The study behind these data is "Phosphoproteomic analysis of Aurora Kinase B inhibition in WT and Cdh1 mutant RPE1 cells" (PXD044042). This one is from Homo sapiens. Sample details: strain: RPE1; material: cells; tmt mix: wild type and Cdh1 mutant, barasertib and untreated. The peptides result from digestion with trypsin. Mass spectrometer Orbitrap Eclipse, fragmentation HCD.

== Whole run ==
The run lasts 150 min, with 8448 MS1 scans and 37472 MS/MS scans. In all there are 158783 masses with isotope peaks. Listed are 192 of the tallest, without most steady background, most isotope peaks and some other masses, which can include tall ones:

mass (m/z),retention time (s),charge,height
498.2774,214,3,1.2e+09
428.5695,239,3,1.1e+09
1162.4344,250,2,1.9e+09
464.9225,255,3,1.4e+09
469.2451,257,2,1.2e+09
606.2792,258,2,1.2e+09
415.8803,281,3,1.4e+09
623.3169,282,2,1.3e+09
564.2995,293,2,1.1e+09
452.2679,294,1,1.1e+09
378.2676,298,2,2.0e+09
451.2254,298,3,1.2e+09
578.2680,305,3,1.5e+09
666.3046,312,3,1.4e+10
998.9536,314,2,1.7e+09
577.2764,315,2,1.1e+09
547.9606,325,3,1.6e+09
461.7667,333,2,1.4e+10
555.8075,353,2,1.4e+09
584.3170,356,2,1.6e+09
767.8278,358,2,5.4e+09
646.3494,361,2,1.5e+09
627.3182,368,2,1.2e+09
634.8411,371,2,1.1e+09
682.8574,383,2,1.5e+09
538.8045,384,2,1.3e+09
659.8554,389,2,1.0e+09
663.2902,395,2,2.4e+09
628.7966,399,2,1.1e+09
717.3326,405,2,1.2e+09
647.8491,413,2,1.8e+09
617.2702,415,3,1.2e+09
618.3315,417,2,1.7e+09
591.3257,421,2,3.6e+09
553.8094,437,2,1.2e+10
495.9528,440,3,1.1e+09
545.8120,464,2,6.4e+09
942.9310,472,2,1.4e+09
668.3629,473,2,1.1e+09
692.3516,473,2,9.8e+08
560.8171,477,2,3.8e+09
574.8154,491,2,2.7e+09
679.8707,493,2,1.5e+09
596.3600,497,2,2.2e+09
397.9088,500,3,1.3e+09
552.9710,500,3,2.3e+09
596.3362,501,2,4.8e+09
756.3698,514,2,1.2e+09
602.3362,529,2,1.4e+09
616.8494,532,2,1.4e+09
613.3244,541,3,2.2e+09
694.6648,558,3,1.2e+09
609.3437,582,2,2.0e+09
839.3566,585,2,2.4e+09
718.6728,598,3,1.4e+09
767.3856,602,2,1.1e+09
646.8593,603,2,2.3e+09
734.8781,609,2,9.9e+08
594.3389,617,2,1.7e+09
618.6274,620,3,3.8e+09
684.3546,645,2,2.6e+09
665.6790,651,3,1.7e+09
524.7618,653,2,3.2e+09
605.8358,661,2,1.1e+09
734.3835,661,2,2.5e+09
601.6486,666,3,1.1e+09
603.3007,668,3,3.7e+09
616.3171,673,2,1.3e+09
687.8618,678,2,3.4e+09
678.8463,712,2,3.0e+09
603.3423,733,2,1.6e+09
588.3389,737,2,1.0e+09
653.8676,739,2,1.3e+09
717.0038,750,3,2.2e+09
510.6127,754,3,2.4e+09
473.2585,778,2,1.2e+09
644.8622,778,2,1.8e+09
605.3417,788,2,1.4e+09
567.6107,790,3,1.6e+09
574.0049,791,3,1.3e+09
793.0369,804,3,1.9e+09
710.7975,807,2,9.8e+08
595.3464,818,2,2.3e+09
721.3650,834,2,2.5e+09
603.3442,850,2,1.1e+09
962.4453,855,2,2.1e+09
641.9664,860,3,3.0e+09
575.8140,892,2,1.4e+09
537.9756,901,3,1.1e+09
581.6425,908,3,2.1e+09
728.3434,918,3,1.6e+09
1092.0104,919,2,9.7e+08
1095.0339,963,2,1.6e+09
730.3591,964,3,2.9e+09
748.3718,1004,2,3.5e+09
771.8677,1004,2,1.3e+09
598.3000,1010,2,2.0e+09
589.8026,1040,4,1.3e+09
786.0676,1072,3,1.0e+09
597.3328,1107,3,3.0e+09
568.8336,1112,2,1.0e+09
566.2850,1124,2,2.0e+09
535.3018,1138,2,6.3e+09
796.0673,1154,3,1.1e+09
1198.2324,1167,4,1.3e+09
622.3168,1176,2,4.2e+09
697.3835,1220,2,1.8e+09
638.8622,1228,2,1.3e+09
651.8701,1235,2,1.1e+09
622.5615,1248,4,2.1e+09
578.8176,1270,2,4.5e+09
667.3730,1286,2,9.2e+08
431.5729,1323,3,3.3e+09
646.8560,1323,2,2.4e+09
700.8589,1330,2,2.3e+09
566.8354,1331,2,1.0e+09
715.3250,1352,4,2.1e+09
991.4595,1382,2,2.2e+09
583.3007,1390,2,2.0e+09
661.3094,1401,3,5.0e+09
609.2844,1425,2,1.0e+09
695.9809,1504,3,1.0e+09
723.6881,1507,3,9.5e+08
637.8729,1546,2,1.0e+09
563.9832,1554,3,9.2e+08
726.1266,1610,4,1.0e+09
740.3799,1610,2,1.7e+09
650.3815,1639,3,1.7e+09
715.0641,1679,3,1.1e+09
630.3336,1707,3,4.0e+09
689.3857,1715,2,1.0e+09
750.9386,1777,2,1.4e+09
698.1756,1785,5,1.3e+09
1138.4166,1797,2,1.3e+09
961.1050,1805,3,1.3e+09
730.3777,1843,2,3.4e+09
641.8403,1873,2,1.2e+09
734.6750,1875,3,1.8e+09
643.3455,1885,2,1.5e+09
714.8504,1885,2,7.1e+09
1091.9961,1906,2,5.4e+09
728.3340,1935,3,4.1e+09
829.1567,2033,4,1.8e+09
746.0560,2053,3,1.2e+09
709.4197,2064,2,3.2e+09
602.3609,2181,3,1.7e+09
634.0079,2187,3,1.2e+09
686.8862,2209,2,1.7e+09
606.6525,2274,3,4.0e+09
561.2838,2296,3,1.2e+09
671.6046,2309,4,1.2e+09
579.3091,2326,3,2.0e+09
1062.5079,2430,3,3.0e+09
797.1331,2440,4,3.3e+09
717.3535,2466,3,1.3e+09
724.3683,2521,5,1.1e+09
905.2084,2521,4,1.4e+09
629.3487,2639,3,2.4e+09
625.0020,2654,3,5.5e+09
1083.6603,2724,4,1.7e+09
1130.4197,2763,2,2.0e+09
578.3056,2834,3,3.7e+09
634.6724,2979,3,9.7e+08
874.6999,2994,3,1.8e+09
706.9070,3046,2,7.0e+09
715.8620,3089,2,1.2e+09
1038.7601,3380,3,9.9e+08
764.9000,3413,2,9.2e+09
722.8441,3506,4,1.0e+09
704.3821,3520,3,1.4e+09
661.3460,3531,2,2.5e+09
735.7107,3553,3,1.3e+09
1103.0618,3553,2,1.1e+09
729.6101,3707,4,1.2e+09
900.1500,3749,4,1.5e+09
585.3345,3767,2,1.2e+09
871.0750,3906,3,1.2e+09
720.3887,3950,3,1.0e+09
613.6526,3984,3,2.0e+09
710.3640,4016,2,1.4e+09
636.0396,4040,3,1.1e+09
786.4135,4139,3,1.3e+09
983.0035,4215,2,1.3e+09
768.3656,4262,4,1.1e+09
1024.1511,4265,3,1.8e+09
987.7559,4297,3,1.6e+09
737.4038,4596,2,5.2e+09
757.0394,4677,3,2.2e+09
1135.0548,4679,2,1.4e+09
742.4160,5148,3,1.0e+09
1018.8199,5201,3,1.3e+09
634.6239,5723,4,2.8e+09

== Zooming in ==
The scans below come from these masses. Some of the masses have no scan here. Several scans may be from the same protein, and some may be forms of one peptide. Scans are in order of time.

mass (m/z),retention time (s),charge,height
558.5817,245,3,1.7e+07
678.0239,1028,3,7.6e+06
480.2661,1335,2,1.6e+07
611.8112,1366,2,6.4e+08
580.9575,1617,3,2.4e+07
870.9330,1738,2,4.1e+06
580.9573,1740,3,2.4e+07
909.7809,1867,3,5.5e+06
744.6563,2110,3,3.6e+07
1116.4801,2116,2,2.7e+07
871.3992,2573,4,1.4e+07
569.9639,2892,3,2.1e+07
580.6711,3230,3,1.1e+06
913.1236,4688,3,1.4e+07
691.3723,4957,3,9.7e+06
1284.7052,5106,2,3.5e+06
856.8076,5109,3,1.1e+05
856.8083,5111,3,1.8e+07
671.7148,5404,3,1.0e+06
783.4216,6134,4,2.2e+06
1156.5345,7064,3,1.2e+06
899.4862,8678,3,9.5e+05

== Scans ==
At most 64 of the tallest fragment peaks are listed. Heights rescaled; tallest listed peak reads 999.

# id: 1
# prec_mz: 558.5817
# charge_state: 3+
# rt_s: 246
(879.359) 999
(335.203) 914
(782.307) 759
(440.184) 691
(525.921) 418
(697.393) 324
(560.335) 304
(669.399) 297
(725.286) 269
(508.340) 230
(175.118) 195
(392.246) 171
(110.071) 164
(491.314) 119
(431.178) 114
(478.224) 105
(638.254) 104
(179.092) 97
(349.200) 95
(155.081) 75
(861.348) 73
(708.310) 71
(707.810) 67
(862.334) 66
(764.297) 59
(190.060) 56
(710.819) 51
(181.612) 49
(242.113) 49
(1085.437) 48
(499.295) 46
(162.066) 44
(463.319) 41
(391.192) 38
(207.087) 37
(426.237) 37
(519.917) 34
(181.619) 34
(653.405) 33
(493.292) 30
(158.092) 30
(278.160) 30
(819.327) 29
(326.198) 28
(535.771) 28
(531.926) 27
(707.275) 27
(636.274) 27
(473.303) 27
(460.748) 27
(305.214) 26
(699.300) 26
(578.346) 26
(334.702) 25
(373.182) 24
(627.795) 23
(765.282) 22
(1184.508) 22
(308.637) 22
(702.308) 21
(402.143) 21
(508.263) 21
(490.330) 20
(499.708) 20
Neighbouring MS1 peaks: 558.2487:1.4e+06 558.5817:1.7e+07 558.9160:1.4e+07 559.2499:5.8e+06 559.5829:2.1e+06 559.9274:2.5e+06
Likeliest peptide: [+304.2071]-SVS[+79.9663]HPGSC[+57.0215]SSER (confident)
Source protein: Pleckstrin homology domain-containing family A member 3 (PLEKHA3, Q9HB20)
Interpreted peaks: 879.359 is y8; 782.307 is y7; 440.184 is y8 2+; 525.921 is p-H3PO4 3+; 697.393 is b4-H3PO4; 560.335 is b3-H3PO4; 725.286 is y6; 175.118 is y1; 392.246 is b1; 110.071 is H immonium; 491.314 is b2; 431.178 is y8-H2O 2+; 478.224 is y4; 638.254 is y5; 349.200 is b4-H3PO4 2+; 155.081 is int(PG); 861.348 is y8-H2O; 862.334 is y8-NH3; 764.297 is y7-H2O; 242.113 is int(PGS); 1085.437 is y10-H3PO4; 463.319 is a2; 391.192 is y3; 426.237 is b6-H3PO4 2+; 158.092 is y1-NH3; 707.275 is y6-H2O; 473.303 is b2-H2O; 305.214 is tag ion; 373.182 is y3-H2O; 765.282 is y7-NH3; 1184.508 is y11-H3PO4; 402.143 is int(PGSC[+57.0215]); 499.708 is y9-H2O 2+

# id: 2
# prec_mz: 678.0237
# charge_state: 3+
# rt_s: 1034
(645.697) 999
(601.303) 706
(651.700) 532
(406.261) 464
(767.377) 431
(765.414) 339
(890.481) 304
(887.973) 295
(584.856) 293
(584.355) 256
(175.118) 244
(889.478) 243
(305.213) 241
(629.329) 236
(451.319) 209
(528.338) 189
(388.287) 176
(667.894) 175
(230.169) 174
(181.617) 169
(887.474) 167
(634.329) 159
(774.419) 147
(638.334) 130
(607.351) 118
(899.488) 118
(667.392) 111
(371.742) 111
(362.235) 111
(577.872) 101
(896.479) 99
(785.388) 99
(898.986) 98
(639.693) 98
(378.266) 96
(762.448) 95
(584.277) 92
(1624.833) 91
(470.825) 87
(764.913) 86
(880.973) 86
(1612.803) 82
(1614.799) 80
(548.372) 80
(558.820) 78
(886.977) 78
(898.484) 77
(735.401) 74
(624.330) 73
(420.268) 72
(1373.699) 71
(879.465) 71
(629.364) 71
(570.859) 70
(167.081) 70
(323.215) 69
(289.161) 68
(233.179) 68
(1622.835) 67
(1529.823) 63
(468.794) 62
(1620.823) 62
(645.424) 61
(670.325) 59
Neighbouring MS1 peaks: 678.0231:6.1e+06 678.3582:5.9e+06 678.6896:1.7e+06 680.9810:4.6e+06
Likeliest peptide: [+304.2071]-TPTMK[+304.2071]PS[+79.9663]PSQNR (confident)
Source protein: Striated muscle preferentially expressed protein kinase (SPEG, Q15772)
Interpreted peaks: 601.303 is y5; 406.261 is b1; 767.377 is y7-H3PO4; 584.856 is b5 2+ M+1; 584.355 is b5 2+; 175.118 is y1; 305.213 is tag ion; 667.894 is b7-H3PO4 2+ M+1; 667.392 is b7-H3PO4 2+; 378.266 is a1; 762.448 is int(PTMK[+304.2071]); 584.277 is y5-NH3; 764.913 is b8 2+; 735.401 is b4; 289.161 is y2; 670.325 is y6-H3PO4

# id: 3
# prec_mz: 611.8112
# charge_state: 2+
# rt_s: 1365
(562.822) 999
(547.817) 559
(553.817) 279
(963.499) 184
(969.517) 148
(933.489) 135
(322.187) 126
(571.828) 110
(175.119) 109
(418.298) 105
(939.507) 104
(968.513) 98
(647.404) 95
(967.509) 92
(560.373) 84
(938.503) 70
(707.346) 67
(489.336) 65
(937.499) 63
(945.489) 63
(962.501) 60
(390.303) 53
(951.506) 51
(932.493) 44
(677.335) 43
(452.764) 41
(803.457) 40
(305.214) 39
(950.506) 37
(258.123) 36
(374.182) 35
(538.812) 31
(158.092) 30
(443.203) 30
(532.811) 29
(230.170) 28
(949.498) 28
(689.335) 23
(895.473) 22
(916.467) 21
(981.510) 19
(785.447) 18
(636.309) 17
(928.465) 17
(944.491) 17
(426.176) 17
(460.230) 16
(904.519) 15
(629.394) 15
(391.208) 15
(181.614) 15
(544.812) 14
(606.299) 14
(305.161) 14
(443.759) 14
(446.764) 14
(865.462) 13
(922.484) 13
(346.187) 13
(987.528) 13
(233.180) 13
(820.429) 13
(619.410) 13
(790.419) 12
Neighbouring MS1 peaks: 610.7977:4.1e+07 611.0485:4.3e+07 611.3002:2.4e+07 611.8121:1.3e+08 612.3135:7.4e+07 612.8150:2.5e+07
Likeliest peptide: [+304.2071]-IAASSS[+79.9663]FR (probable); alternatively [+304.2071]-IAASS[+79.9663]SFR (unlikely)
Too few site-determining ions to place the modification firmly.
Source protein: Endophilin-A2 (SH3GL1, Q99961)
Interpreted peaks (first sequence): 562.822 is p-H3PO4 2+; 322.187 is y2; 175.119 is y1; 418.298 is b1; 647.404 is b4; 560.373 is b3; 707.346 is y7-H3PO4; 489.336 is b2; 390.303 is a1; 803.457 is b6-H3PO4; 305.214 is tag ion; 158.092 is y1-NH3; 636.309 is y6-H3PO4; 629.394 is b4-H2O; 391.208 is y3-H3PO4; 305.161 is y2-NH3; 619.410 is a4

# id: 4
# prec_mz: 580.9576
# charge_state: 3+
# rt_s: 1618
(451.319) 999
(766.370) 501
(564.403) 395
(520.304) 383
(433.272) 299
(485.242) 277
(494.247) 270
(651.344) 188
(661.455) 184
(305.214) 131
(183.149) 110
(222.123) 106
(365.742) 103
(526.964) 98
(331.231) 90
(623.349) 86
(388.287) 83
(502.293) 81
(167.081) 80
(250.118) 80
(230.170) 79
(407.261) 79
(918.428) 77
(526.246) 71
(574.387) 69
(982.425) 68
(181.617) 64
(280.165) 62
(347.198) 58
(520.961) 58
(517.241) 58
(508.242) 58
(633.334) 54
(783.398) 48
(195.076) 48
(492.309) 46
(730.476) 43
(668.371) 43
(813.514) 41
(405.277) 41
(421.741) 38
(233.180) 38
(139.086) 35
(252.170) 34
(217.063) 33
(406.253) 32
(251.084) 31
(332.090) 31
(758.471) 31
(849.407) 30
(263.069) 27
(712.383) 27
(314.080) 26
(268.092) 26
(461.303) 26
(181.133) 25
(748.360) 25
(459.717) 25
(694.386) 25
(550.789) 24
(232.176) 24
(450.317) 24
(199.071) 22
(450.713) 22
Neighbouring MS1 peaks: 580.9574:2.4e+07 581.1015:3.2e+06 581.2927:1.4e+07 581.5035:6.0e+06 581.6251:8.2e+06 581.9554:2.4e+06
Likeliest peptide: [+304.2071]-QSMDM[+15.9949]S[+79.9663]PIK[+304.2071] (confident)
Source protein: ATP-dependent RNA helicase DHX8 (DHX8, Q14562)
Interpreted peaks: 451.319 is y1; 766.370 is b4; 564.403 is y2; 520.304 is b2; 433.272 is b1; 651.344 is b3; 661.455 is y3; 305.214 is tag ion; 365.742 is y4-H3PO4 2+; 331.231 is y3 2+; 623.349 is a3; 502.293 is b2-H2O; 982.425 is b6-H3PO4; 633.334 is b3-H2O; 492.309 is a2; 730.476 is y4-H3PO4; 405.277 is a1; 849.407 is b5-CH4SO; 263.069 is int(DM[+15.9949]); 748.360 is b4-H2O

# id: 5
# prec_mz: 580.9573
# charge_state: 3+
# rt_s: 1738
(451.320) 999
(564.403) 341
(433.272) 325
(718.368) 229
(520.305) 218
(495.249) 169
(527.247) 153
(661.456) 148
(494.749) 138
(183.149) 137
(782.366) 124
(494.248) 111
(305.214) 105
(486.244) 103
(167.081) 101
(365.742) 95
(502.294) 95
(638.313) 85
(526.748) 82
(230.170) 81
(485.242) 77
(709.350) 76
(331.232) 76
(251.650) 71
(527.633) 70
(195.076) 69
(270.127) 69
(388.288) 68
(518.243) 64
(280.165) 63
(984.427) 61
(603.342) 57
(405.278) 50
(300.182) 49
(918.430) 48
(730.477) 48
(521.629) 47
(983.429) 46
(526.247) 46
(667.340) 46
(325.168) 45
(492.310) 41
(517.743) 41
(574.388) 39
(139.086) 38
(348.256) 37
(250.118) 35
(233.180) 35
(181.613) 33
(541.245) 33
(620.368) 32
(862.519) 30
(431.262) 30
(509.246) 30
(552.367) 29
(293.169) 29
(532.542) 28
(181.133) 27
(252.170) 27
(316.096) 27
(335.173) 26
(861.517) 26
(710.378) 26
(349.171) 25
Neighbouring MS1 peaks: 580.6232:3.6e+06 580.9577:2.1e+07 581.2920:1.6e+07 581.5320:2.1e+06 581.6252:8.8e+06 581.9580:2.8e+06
Same precursor as scan 4, but 2 min later. A modification may sit on another residue here, which would move the fragments between the two sites. Recurring here: scan 4's b1, b2, y1, y2, y3 and y3 2+.
Likeliest peptide: [+304.2071]-QSM[+15.9949]DMS[+79.9663]PIK[+304.2071] (confident)
Source protein: ATP-dependent RNA helicase DHX8 (DHX8, Q14562)
Interpreted peaks: 451.320 is y1; 564.403 is y2; 433.272 is b1; 718.368 is b4-CH4SO; 520.305 is b2; 661.456 is y3; 782.366 is b4; 305.214 is tag ion; 365.742 is y4-H3PO4 2+; 502.294 is b2-H2O; 331.232 is y3 2+; 603.342 is b3-CH4SO; 405.278 is a1; 730.477 is y4-H3PO4; 667.340 is b3; 492.310 is a2; 431.262 is y5-H3PO4 2+; 861.517 is y5-H3PO4

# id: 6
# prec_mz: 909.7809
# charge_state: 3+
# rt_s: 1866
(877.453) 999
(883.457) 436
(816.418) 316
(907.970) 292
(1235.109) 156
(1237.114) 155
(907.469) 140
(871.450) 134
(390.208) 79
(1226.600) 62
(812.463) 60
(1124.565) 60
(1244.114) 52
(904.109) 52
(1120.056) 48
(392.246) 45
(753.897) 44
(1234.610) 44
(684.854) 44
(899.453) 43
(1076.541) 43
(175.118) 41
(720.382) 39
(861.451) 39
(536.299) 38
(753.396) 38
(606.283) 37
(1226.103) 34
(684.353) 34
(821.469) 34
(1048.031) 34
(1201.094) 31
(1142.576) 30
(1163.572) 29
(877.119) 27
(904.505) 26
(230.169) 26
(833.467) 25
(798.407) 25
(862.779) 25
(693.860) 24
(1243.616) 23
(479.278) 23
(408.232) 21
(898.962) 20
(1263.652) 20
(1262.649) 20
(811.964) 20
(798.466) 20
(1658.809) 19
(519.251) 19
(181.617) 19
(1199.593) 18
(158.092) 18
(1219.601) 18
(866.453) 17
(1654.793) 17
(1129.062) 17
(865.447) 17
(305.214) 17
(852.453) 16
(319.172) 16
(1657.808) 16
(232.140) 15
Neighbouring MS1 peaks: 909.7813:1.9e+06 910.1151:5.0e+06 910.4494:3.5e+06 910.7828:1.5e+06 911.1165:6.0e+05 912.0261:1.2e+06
Likeliest peptide: [+304.2071]-SSGPSLAGTAESRPQT[+79.9663]PLSEASGR (confident)
Source protein: Striated muscle preferentially expressed protein kinase (SPEG, Q15772)
Interpreted peaks: 816.418 is y8; 907.970 is b16-H3PO4 2+ M+1; 907.469 is b16-H3PO4 2+; 390.208 is y4; 1124.565 is y11-H3PO4; 904.109 is p-NH3 3+; 392.246 is b1; 753.897 is b13 2+ M+1; 684.854 is y13-H3PO4 2+ M+1; 899.453 is y9-H3PO4; 175.118 is y1; 720.382 is b5; 536.299 is b3; 753.396 is b13 2+; 606.283 is y6; 684.353 is y13-H3PO4 2+; 877.119 is p-H3PO4 3+; 904.505 is b7; 833.467 is b6; 798.407 is y8-H2O; 479.278 is b2; 1263.652 is b11 M+1; 1262.649 is b11; 519.251 is y5; 158.092 is y1-NH3; 305.214 is tag ion; 319.172 is y3; 232.140 is y2

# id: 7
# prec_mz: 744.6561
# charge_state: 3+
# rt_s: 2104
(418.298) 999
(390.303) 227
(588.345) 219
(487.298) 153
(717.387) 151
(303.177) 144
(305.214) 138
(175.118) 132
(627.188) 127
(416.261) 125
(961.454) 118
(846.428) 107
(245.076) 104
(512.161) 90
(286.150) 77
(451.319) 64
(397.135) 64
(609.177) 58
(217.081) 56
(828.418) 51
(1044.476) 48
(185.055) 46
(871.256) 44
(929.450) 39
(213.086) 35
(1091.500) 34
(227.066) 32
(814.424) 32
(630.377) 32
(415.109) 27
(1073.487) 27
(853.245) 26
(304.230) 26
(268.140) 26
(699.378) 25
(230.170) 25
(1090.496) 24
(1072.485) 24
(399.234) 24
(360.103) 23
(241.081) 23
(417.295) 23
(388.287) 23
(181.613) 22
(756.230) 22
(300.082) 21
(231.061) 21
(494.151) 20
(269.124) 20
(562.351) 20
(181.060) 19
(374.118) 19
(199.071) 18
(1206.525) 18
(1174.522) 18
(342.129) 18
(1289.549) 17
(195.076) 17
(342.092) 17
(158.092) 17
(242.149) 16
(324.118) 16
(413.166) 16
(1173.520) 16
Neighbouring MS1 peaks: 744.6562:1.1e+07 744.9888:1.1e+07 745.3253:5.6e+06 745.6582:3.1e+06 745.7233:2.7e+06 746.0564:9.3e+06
Likeliest peptide: [+304.2071]-LPDS[+79.9663]DDDEDEETAIQR (confident)
Source protein: Abscission/NoCut checkpoint regulator (ZFYVE19, Q96K21)
Interpreted peaks: 418.298 is b1; 390.303 is a1; 588.345 is y5; 487.298 is y4; 717.387 is y6; 303.177 is y2; 305.214 is tag ion; 175.118 is y1; 416.261 is y3; 961.454 is y8; 846.428 is y7; 245.076 is int(DE); 286.150 is y2-NH3; 217.081 is int(DE-CO); 828.418 is y7-H2O; 1044.476 is b7-H3PO4; 929.450 is b6-H3PO4; 213.086 is int(PD); 227.066 is int(DE-H2O); 814.424 is b5-H3PO4; 630.377 is b3; 1073.487 is y9-H2O M+1; 699.378 is y6-H2O; 1090.496 is y9; 1072.485 is y9-H2O; 399.234 is y3-NH3; 360.103 is int(DDE); 231.061 is int(DD); 374.118 is int(EDE); 1174.522 is b8-H3PO4 M+1; 342.092 is int(DDE-H2O); 158.092 is y1-NH3; 242.149 is int(IQ); 1173.520 is b8-H3PO4

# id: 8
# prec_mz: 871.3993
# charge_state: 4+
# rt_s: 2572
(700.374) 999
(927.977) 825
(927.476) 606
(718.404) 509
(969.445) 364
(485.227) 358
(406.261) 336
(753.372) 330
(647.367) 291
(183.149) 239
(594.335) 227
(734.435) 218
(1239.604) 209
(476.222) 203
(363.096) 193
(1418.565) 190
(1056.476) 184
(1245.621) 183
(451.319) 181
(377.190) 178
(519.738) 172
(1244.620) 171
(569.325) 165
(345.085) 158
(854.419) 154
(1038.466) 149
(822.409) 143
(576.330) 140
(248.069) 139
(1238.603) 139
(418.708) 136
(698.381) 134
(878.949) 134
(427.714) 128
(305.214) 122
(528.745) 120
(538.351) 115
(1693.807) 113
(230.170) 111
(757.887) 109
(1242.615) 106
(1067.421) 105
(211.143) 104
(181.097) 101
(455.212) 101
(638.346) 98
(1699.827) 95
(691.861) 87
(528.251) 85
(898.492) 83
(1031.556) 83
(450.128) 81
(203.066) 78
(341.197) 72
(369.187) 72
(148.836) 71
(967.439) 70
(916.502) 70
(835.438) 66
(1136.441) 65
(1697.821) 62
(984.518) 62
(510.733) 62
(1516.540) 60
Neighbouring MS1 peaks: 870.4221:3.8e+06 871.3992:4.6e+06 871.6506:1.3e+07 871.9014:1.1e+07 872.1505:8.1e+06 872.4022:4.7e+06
Likeliest peptide: [+304.2071]-TYS[+79.9663]DTDSC[+57.0215]SDIPLEDPDRPVHC[+57.0215]SK[+304.2071] (probable); alternatively [+304.2071]-TYSDT[+79.9663]DSC[+57.0215]SDIPLEDPDRPVHC[+57.0215]SK[+304.2071] (unlikely)
Too few site-determining ions to place the modification firmly.
Source protein: Pleckstrin homology domain-containing family A member 3 (PLEKHA3, Q9HB20)
Interpreted peaks (first sequence): 700.374 is y9 2+; 927.977 is y13 2+ M+1; 927.476 is y13 2+; 969.445 is b6-H3PO4; 406.261 is b1; 753.372 is b4-H3PO4; 183.149 is int(IP-CO); 594.335 is y7 2+; 363.096 is int(DSC[+57.0215]); 1418.565 is b10-H3PO4; 1056.476 is b7-H3PO4; 451.319 is y1; 569.325 is b2; 345.085 is int(DSC[+57.0215]-H2O); 854.419 is b5-H3PO4; 822.409 is y11 2+; 248.069 is int(SC[+57.0215]); 698.381 is y3; 878.949 is y12 2+; 305.214 is tag ion; 538.351 is y2; 757.887 is y10 2+; 1067.421 is b6; 211.143 is int(IP); 455.212 is int(PLED); 638.346 is b3-H3PO4; 691.861 is y9-NH3 2+; 1031.556 is y6; 450.128 is int(DSC[+57.0215]S); 203.066 is int(DS); 369.187 is int(PDR); 916.502 is y5-H2O; 835.438 is y4; 1136.441 is b7-H2O; 1516.540 is b10

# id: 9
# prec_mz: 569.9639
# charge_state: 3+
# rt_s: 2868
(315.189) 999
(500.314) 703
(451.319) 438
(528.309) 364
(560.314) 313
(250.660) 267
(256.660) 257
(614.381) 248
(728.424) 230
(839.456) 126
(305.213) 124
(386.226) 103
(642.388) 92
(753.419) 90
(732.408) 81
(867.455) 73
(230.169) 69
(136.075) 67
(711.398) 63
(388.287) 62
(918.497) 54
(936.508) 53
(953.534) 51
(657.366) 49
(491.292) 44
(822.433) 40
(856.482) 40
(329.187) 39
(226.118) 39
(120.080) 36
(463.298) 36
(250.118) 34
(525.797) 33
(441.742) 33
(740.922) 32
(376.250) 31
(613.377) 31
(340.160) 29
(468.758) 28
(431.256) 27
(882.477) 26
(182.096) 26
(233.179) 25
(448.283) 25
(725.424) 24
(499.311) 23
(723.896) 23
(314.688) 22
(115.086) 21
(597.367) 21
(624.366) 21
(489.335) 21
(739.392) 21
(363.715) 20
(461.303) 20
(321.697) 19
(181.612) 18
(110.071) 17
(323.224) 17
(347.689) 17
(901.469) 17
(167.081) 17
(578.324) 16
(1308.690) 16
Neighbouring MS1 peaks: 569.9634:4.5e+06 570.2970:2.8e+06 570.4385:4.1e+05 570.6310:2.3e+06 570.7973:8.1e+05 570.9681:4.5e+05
Likeliest peptide: [+304.2071]-WS[+79.9663]PPQNYK[+304.2071] (confident)
Source protein: Abscission/NoCut checkpoint regulator (ZFYVE19, Q96K21)
Interpreted peaks: 451.319 is y1; 560.314 is b2-H3PO4; 614.381 is y2; 728.424 is y3; 839.456 is y4-NH3; 305.213 is tag ion; 136.075 is Y immonium; 711.398 is y3-NH3; 936.508 is y5-NH3; 953.534 is y5; 657.366 is b3-H3PO4; 491.292 is b1; 856.482 is y4; 463.298 is a1; 525.797 is y6 2+; 340.160 is int(PQN); 468.758 is y5-NH3 2+; 882.477 is b5-H3PO4

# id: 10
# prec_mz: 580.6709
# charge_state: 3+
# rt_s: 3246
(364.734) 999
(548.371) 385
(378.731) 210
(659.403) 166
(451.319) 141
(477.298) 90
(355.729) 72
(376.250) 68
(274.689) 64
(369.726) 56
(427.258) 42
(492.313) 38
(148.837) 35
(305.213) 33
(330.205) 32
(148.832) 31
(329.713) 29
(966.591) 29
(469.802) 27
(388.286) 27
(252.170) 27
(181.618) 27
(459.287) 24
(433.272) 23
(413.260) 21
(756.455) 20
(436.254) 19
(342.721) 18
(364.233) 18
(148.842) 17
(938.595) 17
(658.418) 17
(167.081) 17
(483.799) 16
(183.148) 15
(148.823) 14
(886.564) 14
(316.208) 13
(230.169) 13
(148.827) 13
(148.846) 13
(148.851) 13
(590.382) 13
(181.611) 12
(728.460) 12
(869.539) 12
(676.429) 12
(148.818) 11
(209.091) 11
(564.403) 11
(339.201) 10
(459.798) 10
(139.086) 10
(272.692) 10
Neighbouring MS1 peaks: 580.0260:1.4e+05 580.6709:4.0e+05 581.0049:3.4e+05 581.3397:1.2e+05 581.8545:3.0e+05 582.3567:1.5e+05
Likeliest peptide: [+304.2071]-ATIS[+79.9663]PPLQPK[+304.2071] (confident)
Source protein: ATP-dependent RNA helicase DHX29 (DHX29, Q7Z478)
Interpreted peaks: 548.371 is y2; 659.403 is b4-H3PO4; 451.319 is y1; 477.298 is b2; 376.250 is b1; 274.689 is y2 2+; 492.313 is y6 2+; 305.213 is tag ion; 330.205 is y3-NH3 2+; 966.591 is b7-H3PO4; 459.287 is b2-H2O; 756.455 is b5-H3PO4; 436.254 is int(PPLQ); 658.418 is y3-H2O; 483.799 is y6-NH3 2+; 886.564 is y5; 590.382 is b3; 869.539 is y5-NH3; 676.429 is y3; 339.201 is int(PLQ)

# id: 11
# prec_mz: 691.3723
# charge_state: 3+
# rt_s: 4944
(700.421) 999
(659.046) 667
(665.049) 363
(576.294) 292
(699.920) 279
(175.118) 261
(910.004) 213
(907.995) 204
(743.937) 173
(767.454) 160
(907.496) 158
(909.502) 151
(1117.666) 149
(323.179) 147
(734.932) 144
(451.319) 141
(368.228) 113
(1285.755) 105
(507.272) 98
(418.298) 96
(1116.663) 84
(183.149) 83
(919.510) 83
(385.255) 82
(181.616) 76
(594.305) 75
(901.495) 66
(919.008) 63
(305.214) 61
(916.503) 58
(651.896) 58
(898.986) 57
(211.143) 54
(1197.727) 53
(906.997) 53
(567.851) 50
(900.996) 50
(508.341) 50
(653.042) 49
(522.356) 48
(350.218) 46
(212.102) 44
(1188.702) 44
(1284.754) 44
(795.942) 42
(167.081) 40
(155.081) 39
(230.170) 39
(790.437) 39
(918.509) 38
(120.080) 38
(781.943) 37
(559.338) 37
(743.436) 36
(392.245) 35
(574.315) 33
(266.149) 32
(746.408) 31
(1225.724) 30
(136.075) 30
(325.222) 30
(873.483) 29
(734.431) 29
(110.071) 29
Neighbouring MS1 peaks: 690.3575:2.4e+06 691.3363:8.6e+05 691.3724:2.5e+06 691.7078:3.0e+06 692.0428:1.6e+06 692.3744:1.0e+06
Likeliest peptide: [+304.2071]-SDS[+79.9663]PPAPLRPWVPLR (probable)
Source protein: Striated muscle preferentially expressed protein kinase (SPEG, Q15772)
Interpreted peaks: 576.294 is b3-H3PO4; 699.920 is y12 2+; 175.118 is y1; 767.454 is y6; 368.228 is y3-NH3; 507.272 is b2; 1116.663 is y9-NH3; 385.255 is y3; 305.214 is tag ion; 1284.754 is y11-NH3; 392.245 is b1; 266.149 is int(PPA); 734.431 is y13-H3PO4 2+

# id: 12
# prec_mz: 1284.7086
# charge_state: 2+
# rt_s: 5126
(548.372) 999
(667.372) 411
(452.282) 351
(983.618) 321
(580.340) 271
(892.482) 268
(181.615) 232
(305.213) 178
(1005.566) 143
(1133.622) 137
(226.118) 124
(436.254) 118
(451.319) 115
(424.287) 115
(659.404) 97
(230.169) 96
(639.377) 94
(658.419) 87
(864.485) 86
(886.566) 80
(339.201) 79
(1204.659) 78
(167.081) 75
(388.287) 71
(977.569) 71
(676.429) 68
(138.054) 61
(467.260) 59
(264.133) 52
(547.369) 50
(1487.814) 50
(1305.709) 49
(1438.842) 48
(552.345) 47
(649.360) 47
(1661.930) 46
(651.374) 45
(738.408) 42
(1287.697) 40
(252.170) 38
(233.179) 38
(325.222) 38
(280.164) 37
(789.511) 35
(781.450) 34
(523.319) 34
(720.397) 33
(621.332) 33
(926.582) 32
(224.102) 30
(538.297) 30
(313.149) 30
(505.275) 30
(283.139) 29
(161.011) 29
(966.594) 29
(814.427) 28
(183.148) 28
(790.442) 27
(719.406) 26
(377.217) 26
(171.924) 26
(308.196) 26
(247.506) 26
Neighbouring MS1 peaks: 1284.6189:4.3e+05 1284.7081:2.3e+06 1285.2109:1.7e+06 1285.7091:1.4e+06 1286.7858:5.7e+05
Against scan 10, the neutral mass is about 828.41 Da heavier. The peaks in common include that scan's y1, y2, y3 and y5. Moved by the same mass: scan 10's b1 to 1204.659 (b8 here), b2 to 1305.709 (b9 here).
Likeliest peptide: [+304.2071]-FQSPQIQATIS[+79.9663]PPLQPK[+304.2071] (confident)
Source protein: ATP-dependent RNA helicase DHX29 (DHX29, Q7Z478)
Interpreted peaks: 548.372 is y2; 667.372 is b3; 452.282 is b1; 983.618 is y6; 580.340 is b2; 892.482 is b5; 305.213 is tag ion; 1005.566 is b6; 1133.622 is b7; 226.118 is int(PQ); 436.254 is int(PPLQ); 451.319 is y1; 424.287 is a1; 659.404 is y3-NH3; 639.377 is a3; 658.419 is y3-H2O; 864.485 is a5; 886.566 is y5; 339.201 is int(PQI); 1204.659 is b8; 977.569 is a6; 676.429 is y3; 467.260 is int(PQIQ); 1487.814 is b11-H3PO4; 1305.709 is b9; 552.345 is a2; 649.360 is b3-H2O; 1287.697 is b9-H2O; 789.511 is y4; 538.297 is int(PQIQA); 313.149 is int(QSP); 966.594 is y6-NH3; 308.196 is int(PPL)

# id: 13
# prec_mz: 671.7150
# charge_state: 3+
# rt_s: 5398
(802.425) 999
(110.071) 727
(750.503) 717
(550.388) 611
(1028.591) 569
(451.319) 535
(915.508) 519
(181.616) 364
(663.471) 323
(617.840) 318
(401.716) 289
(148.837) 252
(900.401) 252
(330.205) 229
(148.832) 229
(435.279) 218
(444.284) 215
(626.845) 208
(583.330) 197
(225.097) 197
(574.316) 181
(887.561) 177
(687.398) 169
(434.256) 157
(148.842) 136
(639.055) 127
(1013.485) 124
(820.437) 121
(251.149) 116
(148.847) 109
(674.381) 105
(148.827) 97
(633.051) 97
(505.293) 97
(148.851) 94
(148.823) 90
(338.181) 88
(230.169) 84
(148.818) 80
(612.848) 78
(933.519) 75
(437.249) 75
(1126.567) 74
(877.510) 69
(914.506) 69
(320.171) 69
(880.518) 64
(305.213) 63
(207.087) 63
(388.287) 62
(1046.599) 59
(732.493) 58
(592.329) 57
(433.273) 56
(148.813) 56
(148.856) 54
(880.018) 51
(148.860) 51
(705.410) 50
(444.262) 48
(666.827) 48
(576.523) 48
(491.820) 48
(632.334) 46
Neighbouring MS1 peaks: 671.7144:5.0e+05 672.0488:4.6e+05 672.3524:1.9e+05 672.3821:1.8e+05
Likeliest peptide: [+304.2071]-EAS[+79.9663]IDILHSIVK[+304.2071] (confident)
Source protein: 26S proteasome non-ATPase regulatory subunit 11 (PSMD11, O00231)
Interpreted peaks: 802.425 is b5-H3PO4; 110.071 is H immonium; 750.503 is y4; 550.388 is y2; 1028.591 is b7-H3PO4; 451.319 is y1; 915.508 is b6-H3PO4; 663.471 is y3; 900.401 is b5; 435.279 is y5-H2O 2+; 444.284 is y5 2+; 626.845 is b9-H3PO4 2+; 583.330 is b8-H3PO4 2+; 225.097 is int(HS); 574.316 is b3-H3PO4; 887.561 is y5; 687.398 is b4-H3PO4; 434.256 is b1; 639.055 is p-H3PO4 3+; 1013.485 is b6; 251.149 is int(LH); 505.293 is b2; 338.181 is int(LHS); 437.249 is int(HSIV); 1126.567 is b7; 320.171 is int(LHS-H2O); 305.213 is tag ion; 207.087 is int(HS-H2O); 732.493 is y4-H2O; 666.827 is b9-H2O 2+; 491.820 is y6-H2O 2+

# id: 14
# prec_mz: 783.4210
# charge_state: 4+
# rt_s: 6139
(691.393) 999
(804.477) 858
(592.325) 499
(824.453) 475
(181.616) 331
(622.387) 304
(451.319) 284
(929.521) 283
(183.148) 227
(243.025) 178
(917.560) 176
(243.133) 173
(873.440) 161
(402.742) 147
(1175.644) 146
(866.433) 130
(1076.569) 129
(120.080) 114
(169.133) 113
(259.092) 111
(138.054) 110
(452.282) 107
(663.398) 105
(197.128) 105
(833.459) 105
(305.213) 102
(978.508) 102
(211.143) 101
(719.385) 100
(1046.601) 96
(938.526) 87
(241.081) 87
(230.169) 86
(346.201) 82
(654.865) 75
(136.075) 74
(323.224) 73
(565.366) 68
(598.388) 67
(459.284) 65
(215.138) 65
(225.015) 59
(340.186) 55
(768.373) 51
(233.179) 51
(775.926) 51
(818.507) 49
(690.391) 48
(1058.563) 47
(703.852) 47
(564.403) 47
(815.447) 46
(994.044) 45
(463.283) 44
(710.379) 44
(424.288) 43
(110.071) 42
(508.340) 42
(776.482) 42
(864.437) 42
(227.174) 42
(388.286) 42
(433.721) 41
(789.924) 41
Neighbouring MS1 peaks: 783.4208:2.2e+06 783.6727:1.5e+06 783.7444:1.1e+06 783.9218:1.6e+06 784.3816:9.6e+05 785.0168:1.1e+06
Likeliest peptide: [+304.2071]-GTEVLLEEPLPLETARES[+79.9663]PSFK[+304.2071] (likely); alternatively [+304.2071]-GTEVLLEEPLPLETARESPS[+79.9663]FK[+304.2071] (unlikely); alternatively [+304.2071]-GTEVLLEEPLPLET[+79.9663]ARESPSFK[+304.2071] (unlikely)
Too few site-determining ions to place the modification firmly.
Source protein: Zinc finger protein 263 (ZNF263, O14978)
Interpreted peaks (first sequence): 691.393 is b4; 804.477 is b5; 592.325 is b3; 824.453 is y12-H3PO4 2+; 451.319 is y1; 929.521 is y14-H3PO4 2+; 183.148 is int(PL-CO); 917.560 is b6; 243.133 is int(LE); 873.440 is y12 2+; 1175.644 is b8; 120.080 is F immonium; 259.092 is int(EE); 663.398 is a4; 305.213 is tag ion; 978.508 is y14 2+; 211.143 is int(PL); 719.385 is y10-H3PO4 2+; 1046.601 is b7; 241.081 is int(EE-H2O); 654.865 is y9-H3PO4 2+; 598.388 is y2; 215.138 is int(LE-CO); 340.186 is int(EPL); 768.373 is y10 2+; 775.926 is y11-H3PO4 2+; 1058.563 is y16-H3PO4 2+; 703.852 is y9 2+; 994.044 is y15-H3PO4 2+; 463.283 is b2; 776.482 is a5; 864.437 is y12-H2O 2+; 227.174 is int(LL)

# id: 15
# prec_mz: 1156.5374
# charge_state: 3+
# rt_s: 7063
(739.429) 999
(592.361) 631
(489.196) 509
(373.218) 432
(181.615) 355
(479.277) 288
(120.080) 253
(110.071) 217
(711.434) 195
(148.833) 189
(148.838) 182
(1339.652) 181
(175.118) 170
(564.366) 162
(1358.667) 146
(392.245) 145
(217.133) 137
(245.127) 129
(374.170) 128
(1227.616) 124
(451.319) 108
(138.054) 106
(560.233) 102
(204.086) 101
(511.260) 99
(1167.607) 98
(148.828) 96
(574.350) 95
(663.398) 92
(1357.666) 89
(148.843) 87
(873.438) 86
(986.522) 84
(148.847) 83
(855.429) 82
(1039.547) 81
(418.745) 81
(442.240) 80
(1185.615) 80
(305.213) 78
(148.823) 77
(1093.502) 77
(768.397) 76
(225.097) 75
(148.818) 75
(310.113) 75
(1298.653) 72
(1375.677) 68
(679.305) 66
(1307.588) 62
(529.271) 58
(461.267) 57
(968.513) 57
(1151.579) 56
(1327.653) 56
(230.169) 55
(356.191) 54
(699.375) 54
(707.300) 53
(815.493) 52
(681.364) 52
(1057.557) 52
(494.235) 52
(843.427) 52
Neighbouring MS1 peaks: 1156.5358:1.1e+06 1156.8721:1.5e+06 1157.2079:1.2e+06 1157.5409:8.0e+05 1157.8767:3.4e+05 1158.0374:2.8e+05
Likeliest peptide: [+304.2071]-SSLFPFEDAFLDDSHGDQALSSGLSS[+79.9663]PTR (probable)
Source protein: Isoform 2 of Cytoplasmic polyadenylation element-binding protein 3 (CPEB3, Q8NE35-2)
Interpreted peaks: 739.429 is b4; 592.361 is b3; 489.196 is int(PFED); 373.218 is y3; 479.277 is b2; 120.080 is F immonium; 110.071 is H immonium; 711.434 is a4; 175.118 is y1; 564.366 is a3; 1358.667 is y14-H3PO4 M+1; 392.245 is b1; 217.133 is int(FP-CO); 245.127 is int(FP); 374.170 is int(PFE); 1227.616 is b8; 560.233 is int(PFEDA); 574.350 is b3-H2O; 1357.666 is y14-H3PO4; 873.438 is y9-H3PO4; 986.522 is y10-H3PO4; 442.240 is y4-H3PO4; 1185.615 is y12-H3PO4; 305.213 is tag ion; 225.097 is int(SH); 310.113 is int(HGD); 1298.653 is b9; 529.271 is y5-H3PO4; 461.267 is b2-H2O; 356.191 is y3-NH3; 699.375 is y7-H3PO4; 707.300 is int(PFEDAF); 1057.557 is y11-H3PO4

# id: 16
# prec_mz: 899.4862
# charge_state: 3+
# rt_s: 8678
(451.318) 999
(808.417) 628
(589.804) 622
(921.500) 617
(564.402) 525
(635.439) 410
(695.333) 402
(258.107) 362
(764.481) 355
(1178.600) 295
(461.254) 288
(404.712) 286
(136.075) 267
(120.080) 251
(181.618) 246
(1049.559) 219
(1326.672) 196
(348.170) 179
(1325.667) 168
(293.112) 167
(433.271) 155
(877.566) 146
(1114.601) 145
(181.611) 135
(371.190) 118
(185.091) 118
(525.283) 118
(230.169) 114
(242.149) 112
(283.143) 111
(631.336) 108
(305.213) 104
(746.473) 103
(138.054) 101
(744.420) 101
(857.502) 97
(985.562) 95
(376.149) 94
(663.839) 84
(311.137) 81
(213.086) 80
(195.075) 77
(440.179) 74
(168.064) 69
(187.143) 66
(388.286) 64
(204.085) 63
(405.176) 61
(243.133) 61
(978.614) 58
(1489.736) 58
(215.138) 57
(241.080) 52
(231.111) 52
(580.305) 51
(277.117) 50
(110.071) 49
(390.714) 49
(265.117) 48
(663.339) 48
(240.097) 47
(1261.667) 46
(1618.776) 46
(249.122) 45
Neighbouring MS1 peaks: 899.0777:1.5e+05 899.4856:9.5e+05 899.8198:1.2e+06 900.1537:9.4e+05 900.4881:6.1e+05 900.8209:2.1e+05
Likeliest peptide: [+304.2071]-QM[+15.9949]DLLQEFYETTLEALK[+304.2071] (confident)
Source protein: COP9 signalosome complex subunit 2 (COPS2, P61201)
Interpreted peaks: 451.318 is y1; 808.417 is b4; 921.500 is b5; 564.402 is y2; 635.439 is y3; 695.333 is b3; 258.107 is int(QE); 764.481 is y4; 1178.600 is b7; 136.075 is Y immonium; 120.080 is F immonium; 1049.559 is b6; 1326.672 is b8 M+1; 1325.667 is b8; 293.112 is int(YE); 433.271 is b1; 877.566 is y5; 1114.601 is b7-CH4SO; 371.190 is int(LQE); 242.149 is int(LQ); 283.143 is int(FY-CO); 631.336 is b3-CH4SO; 305.213 is tag ion; 746.473 is y4-H2O; 744.420 is b4-CH4SO; 857.502 is b5-CH4SO; 985.562 is b6-CH4SO; 311.137 is int(FY); 440.179 is int(EFY); 187.143 is int(TL-CO); 405.176 is int(QEF); 243.133 is int(LE); 978.614 is y6; 215.138 is int(TL); 580.305 is b2; 277.117 is int(EF); 265.117 is int(YE-CO); 240.097 is int(QE-H2O); 1261.667 is b8-CH4SO; 249.122 is int(EF-CO)

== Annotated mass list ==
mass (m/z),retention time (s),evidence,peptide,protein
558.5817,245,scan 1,[+304.2071]-SVS[+79.9663]HPGSC[+57.0215]SSER,PLEKHA3
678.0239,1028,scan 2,[+304.2071]-TPTMK[+304.2071]PS[+79.9663]PSQNR,SPEG
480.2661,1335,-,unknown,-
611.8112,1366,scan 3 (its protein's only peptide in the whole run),[+304.2071]-IAASSS[+79.9663]FR (site uncertain),SH3GL1 (rests on one peptide)
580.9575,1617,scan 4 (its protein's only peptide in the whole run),[+304.2071]-QSMDM[+15.9949]S[+79.9663]PIK[+304.2071],DHX8 (rests on one peptide)
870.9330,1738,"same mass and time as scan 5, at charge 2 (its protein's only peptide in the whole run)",[+304.2071]-QSM[+15.9949]DMS[+79.9663]PIK[+304.2071],DHX8 (rests on one peptide)
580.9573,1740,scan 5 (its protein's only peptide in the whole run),[+304.2071]-QSM[+15.9949]DMS[+79.9663]PIK[+304.2071],DHX8 (rests on one peptide)
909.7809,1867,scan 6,[+304.2071]-SSGPSLAGTAESRPQT[+79.9663]PLSEASGR,SPEG
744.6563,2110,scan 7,[+304.2071]-LPDS[+79.9663]DDDEDEETAIQR,ZFYVE19
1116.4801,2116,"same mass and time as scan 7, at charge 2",[+304.2071]-LPDS[+79.9663]DDDEDEETAIQR,ZFYVE19
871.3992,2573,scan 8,[+304.2071]-TYS[+79.9663]DTDSC[+57.0215]SDIPLEDPDRPVHC[+57.0215]SK[+304.2071] (site uncertain),PLEKHA3
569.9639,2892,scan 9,[+304.2071]-WS[+79.9663]PPQNYK[+304.2071],ZFYVE19
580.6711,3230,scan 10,[+304.2071]-ATIS[+79.9663]PPLQPK[+304.2071],DHX29
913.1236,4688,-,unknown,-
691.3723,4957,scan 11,[+304.2071]-SDS[+79.9663]PPAPLRPWVPLR,SPEG
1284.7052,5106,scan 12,[+304.2071]-FQSPQIQATIS[+79.9663]PPLQPK[+304.2071],DHX29
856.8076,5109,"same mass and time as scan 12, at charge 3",[+304.2071]-FQSPQIQATIS[+79.9663]PPLQPK[+304.2071],DHX29
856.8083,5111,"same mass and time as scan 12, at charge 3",[+304.2071]-FQSPQIQATIS[+79.9663]PPLQPK[+304.2071],DHX29
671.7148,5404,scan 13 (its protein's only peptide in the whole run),[+304.2071]-EAS[+79.9663]IDILHSIVK[+304.2071],PSMD11 (rests on one peptide)
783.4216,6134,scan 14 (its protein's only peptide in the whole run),[+304.2071]-GTEVLLEEPLPLETARES[+79.9663]PSFK[+304.2071] (site uncertain),ZNF263 (rests on one peptide)
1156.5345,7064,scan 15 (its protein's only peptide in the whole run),[+304.2071]-SSLFPFEDAFLDDSHGDQALSSGLSS[+79.9663]PTR,CPEB3 (rests on one peptide)
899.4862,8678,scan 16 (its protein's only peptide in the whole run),[+304.2071]-QM[+15.9949]DLLQEFYETTLEALK[+304.2071],COPS2 (rests on one peptide)

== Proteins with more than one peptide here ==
- Scans 1 and 8: 2 peptides of Pleckstrin homology domain-containing family A member 3 (PLEKHA3, Q9HB20). These scans cover residues 209-220 and 242-265 of its 300 residues.
- Scans 2, 6 and 11: 3 peptides of Striated muscle preferentially expressed protein kinase (SPEG, Q15772). These scans cover residues 360-383, 417-431 and 847-858 of its 3267 residues.
- Scans 7 and 9: 2 peptides of Abscission/NoCut checkpoint regulator (ZFYVE19, Q96K21). These scans cover residues 143-150 and 351-366 of its 471 residues.
- Scans 10 and 12: 2 peptides of ATP-dependent RNA helicase DHX29 (DHX29, Q7Z478). These scans cover residues 190-206 of its 1369 residues.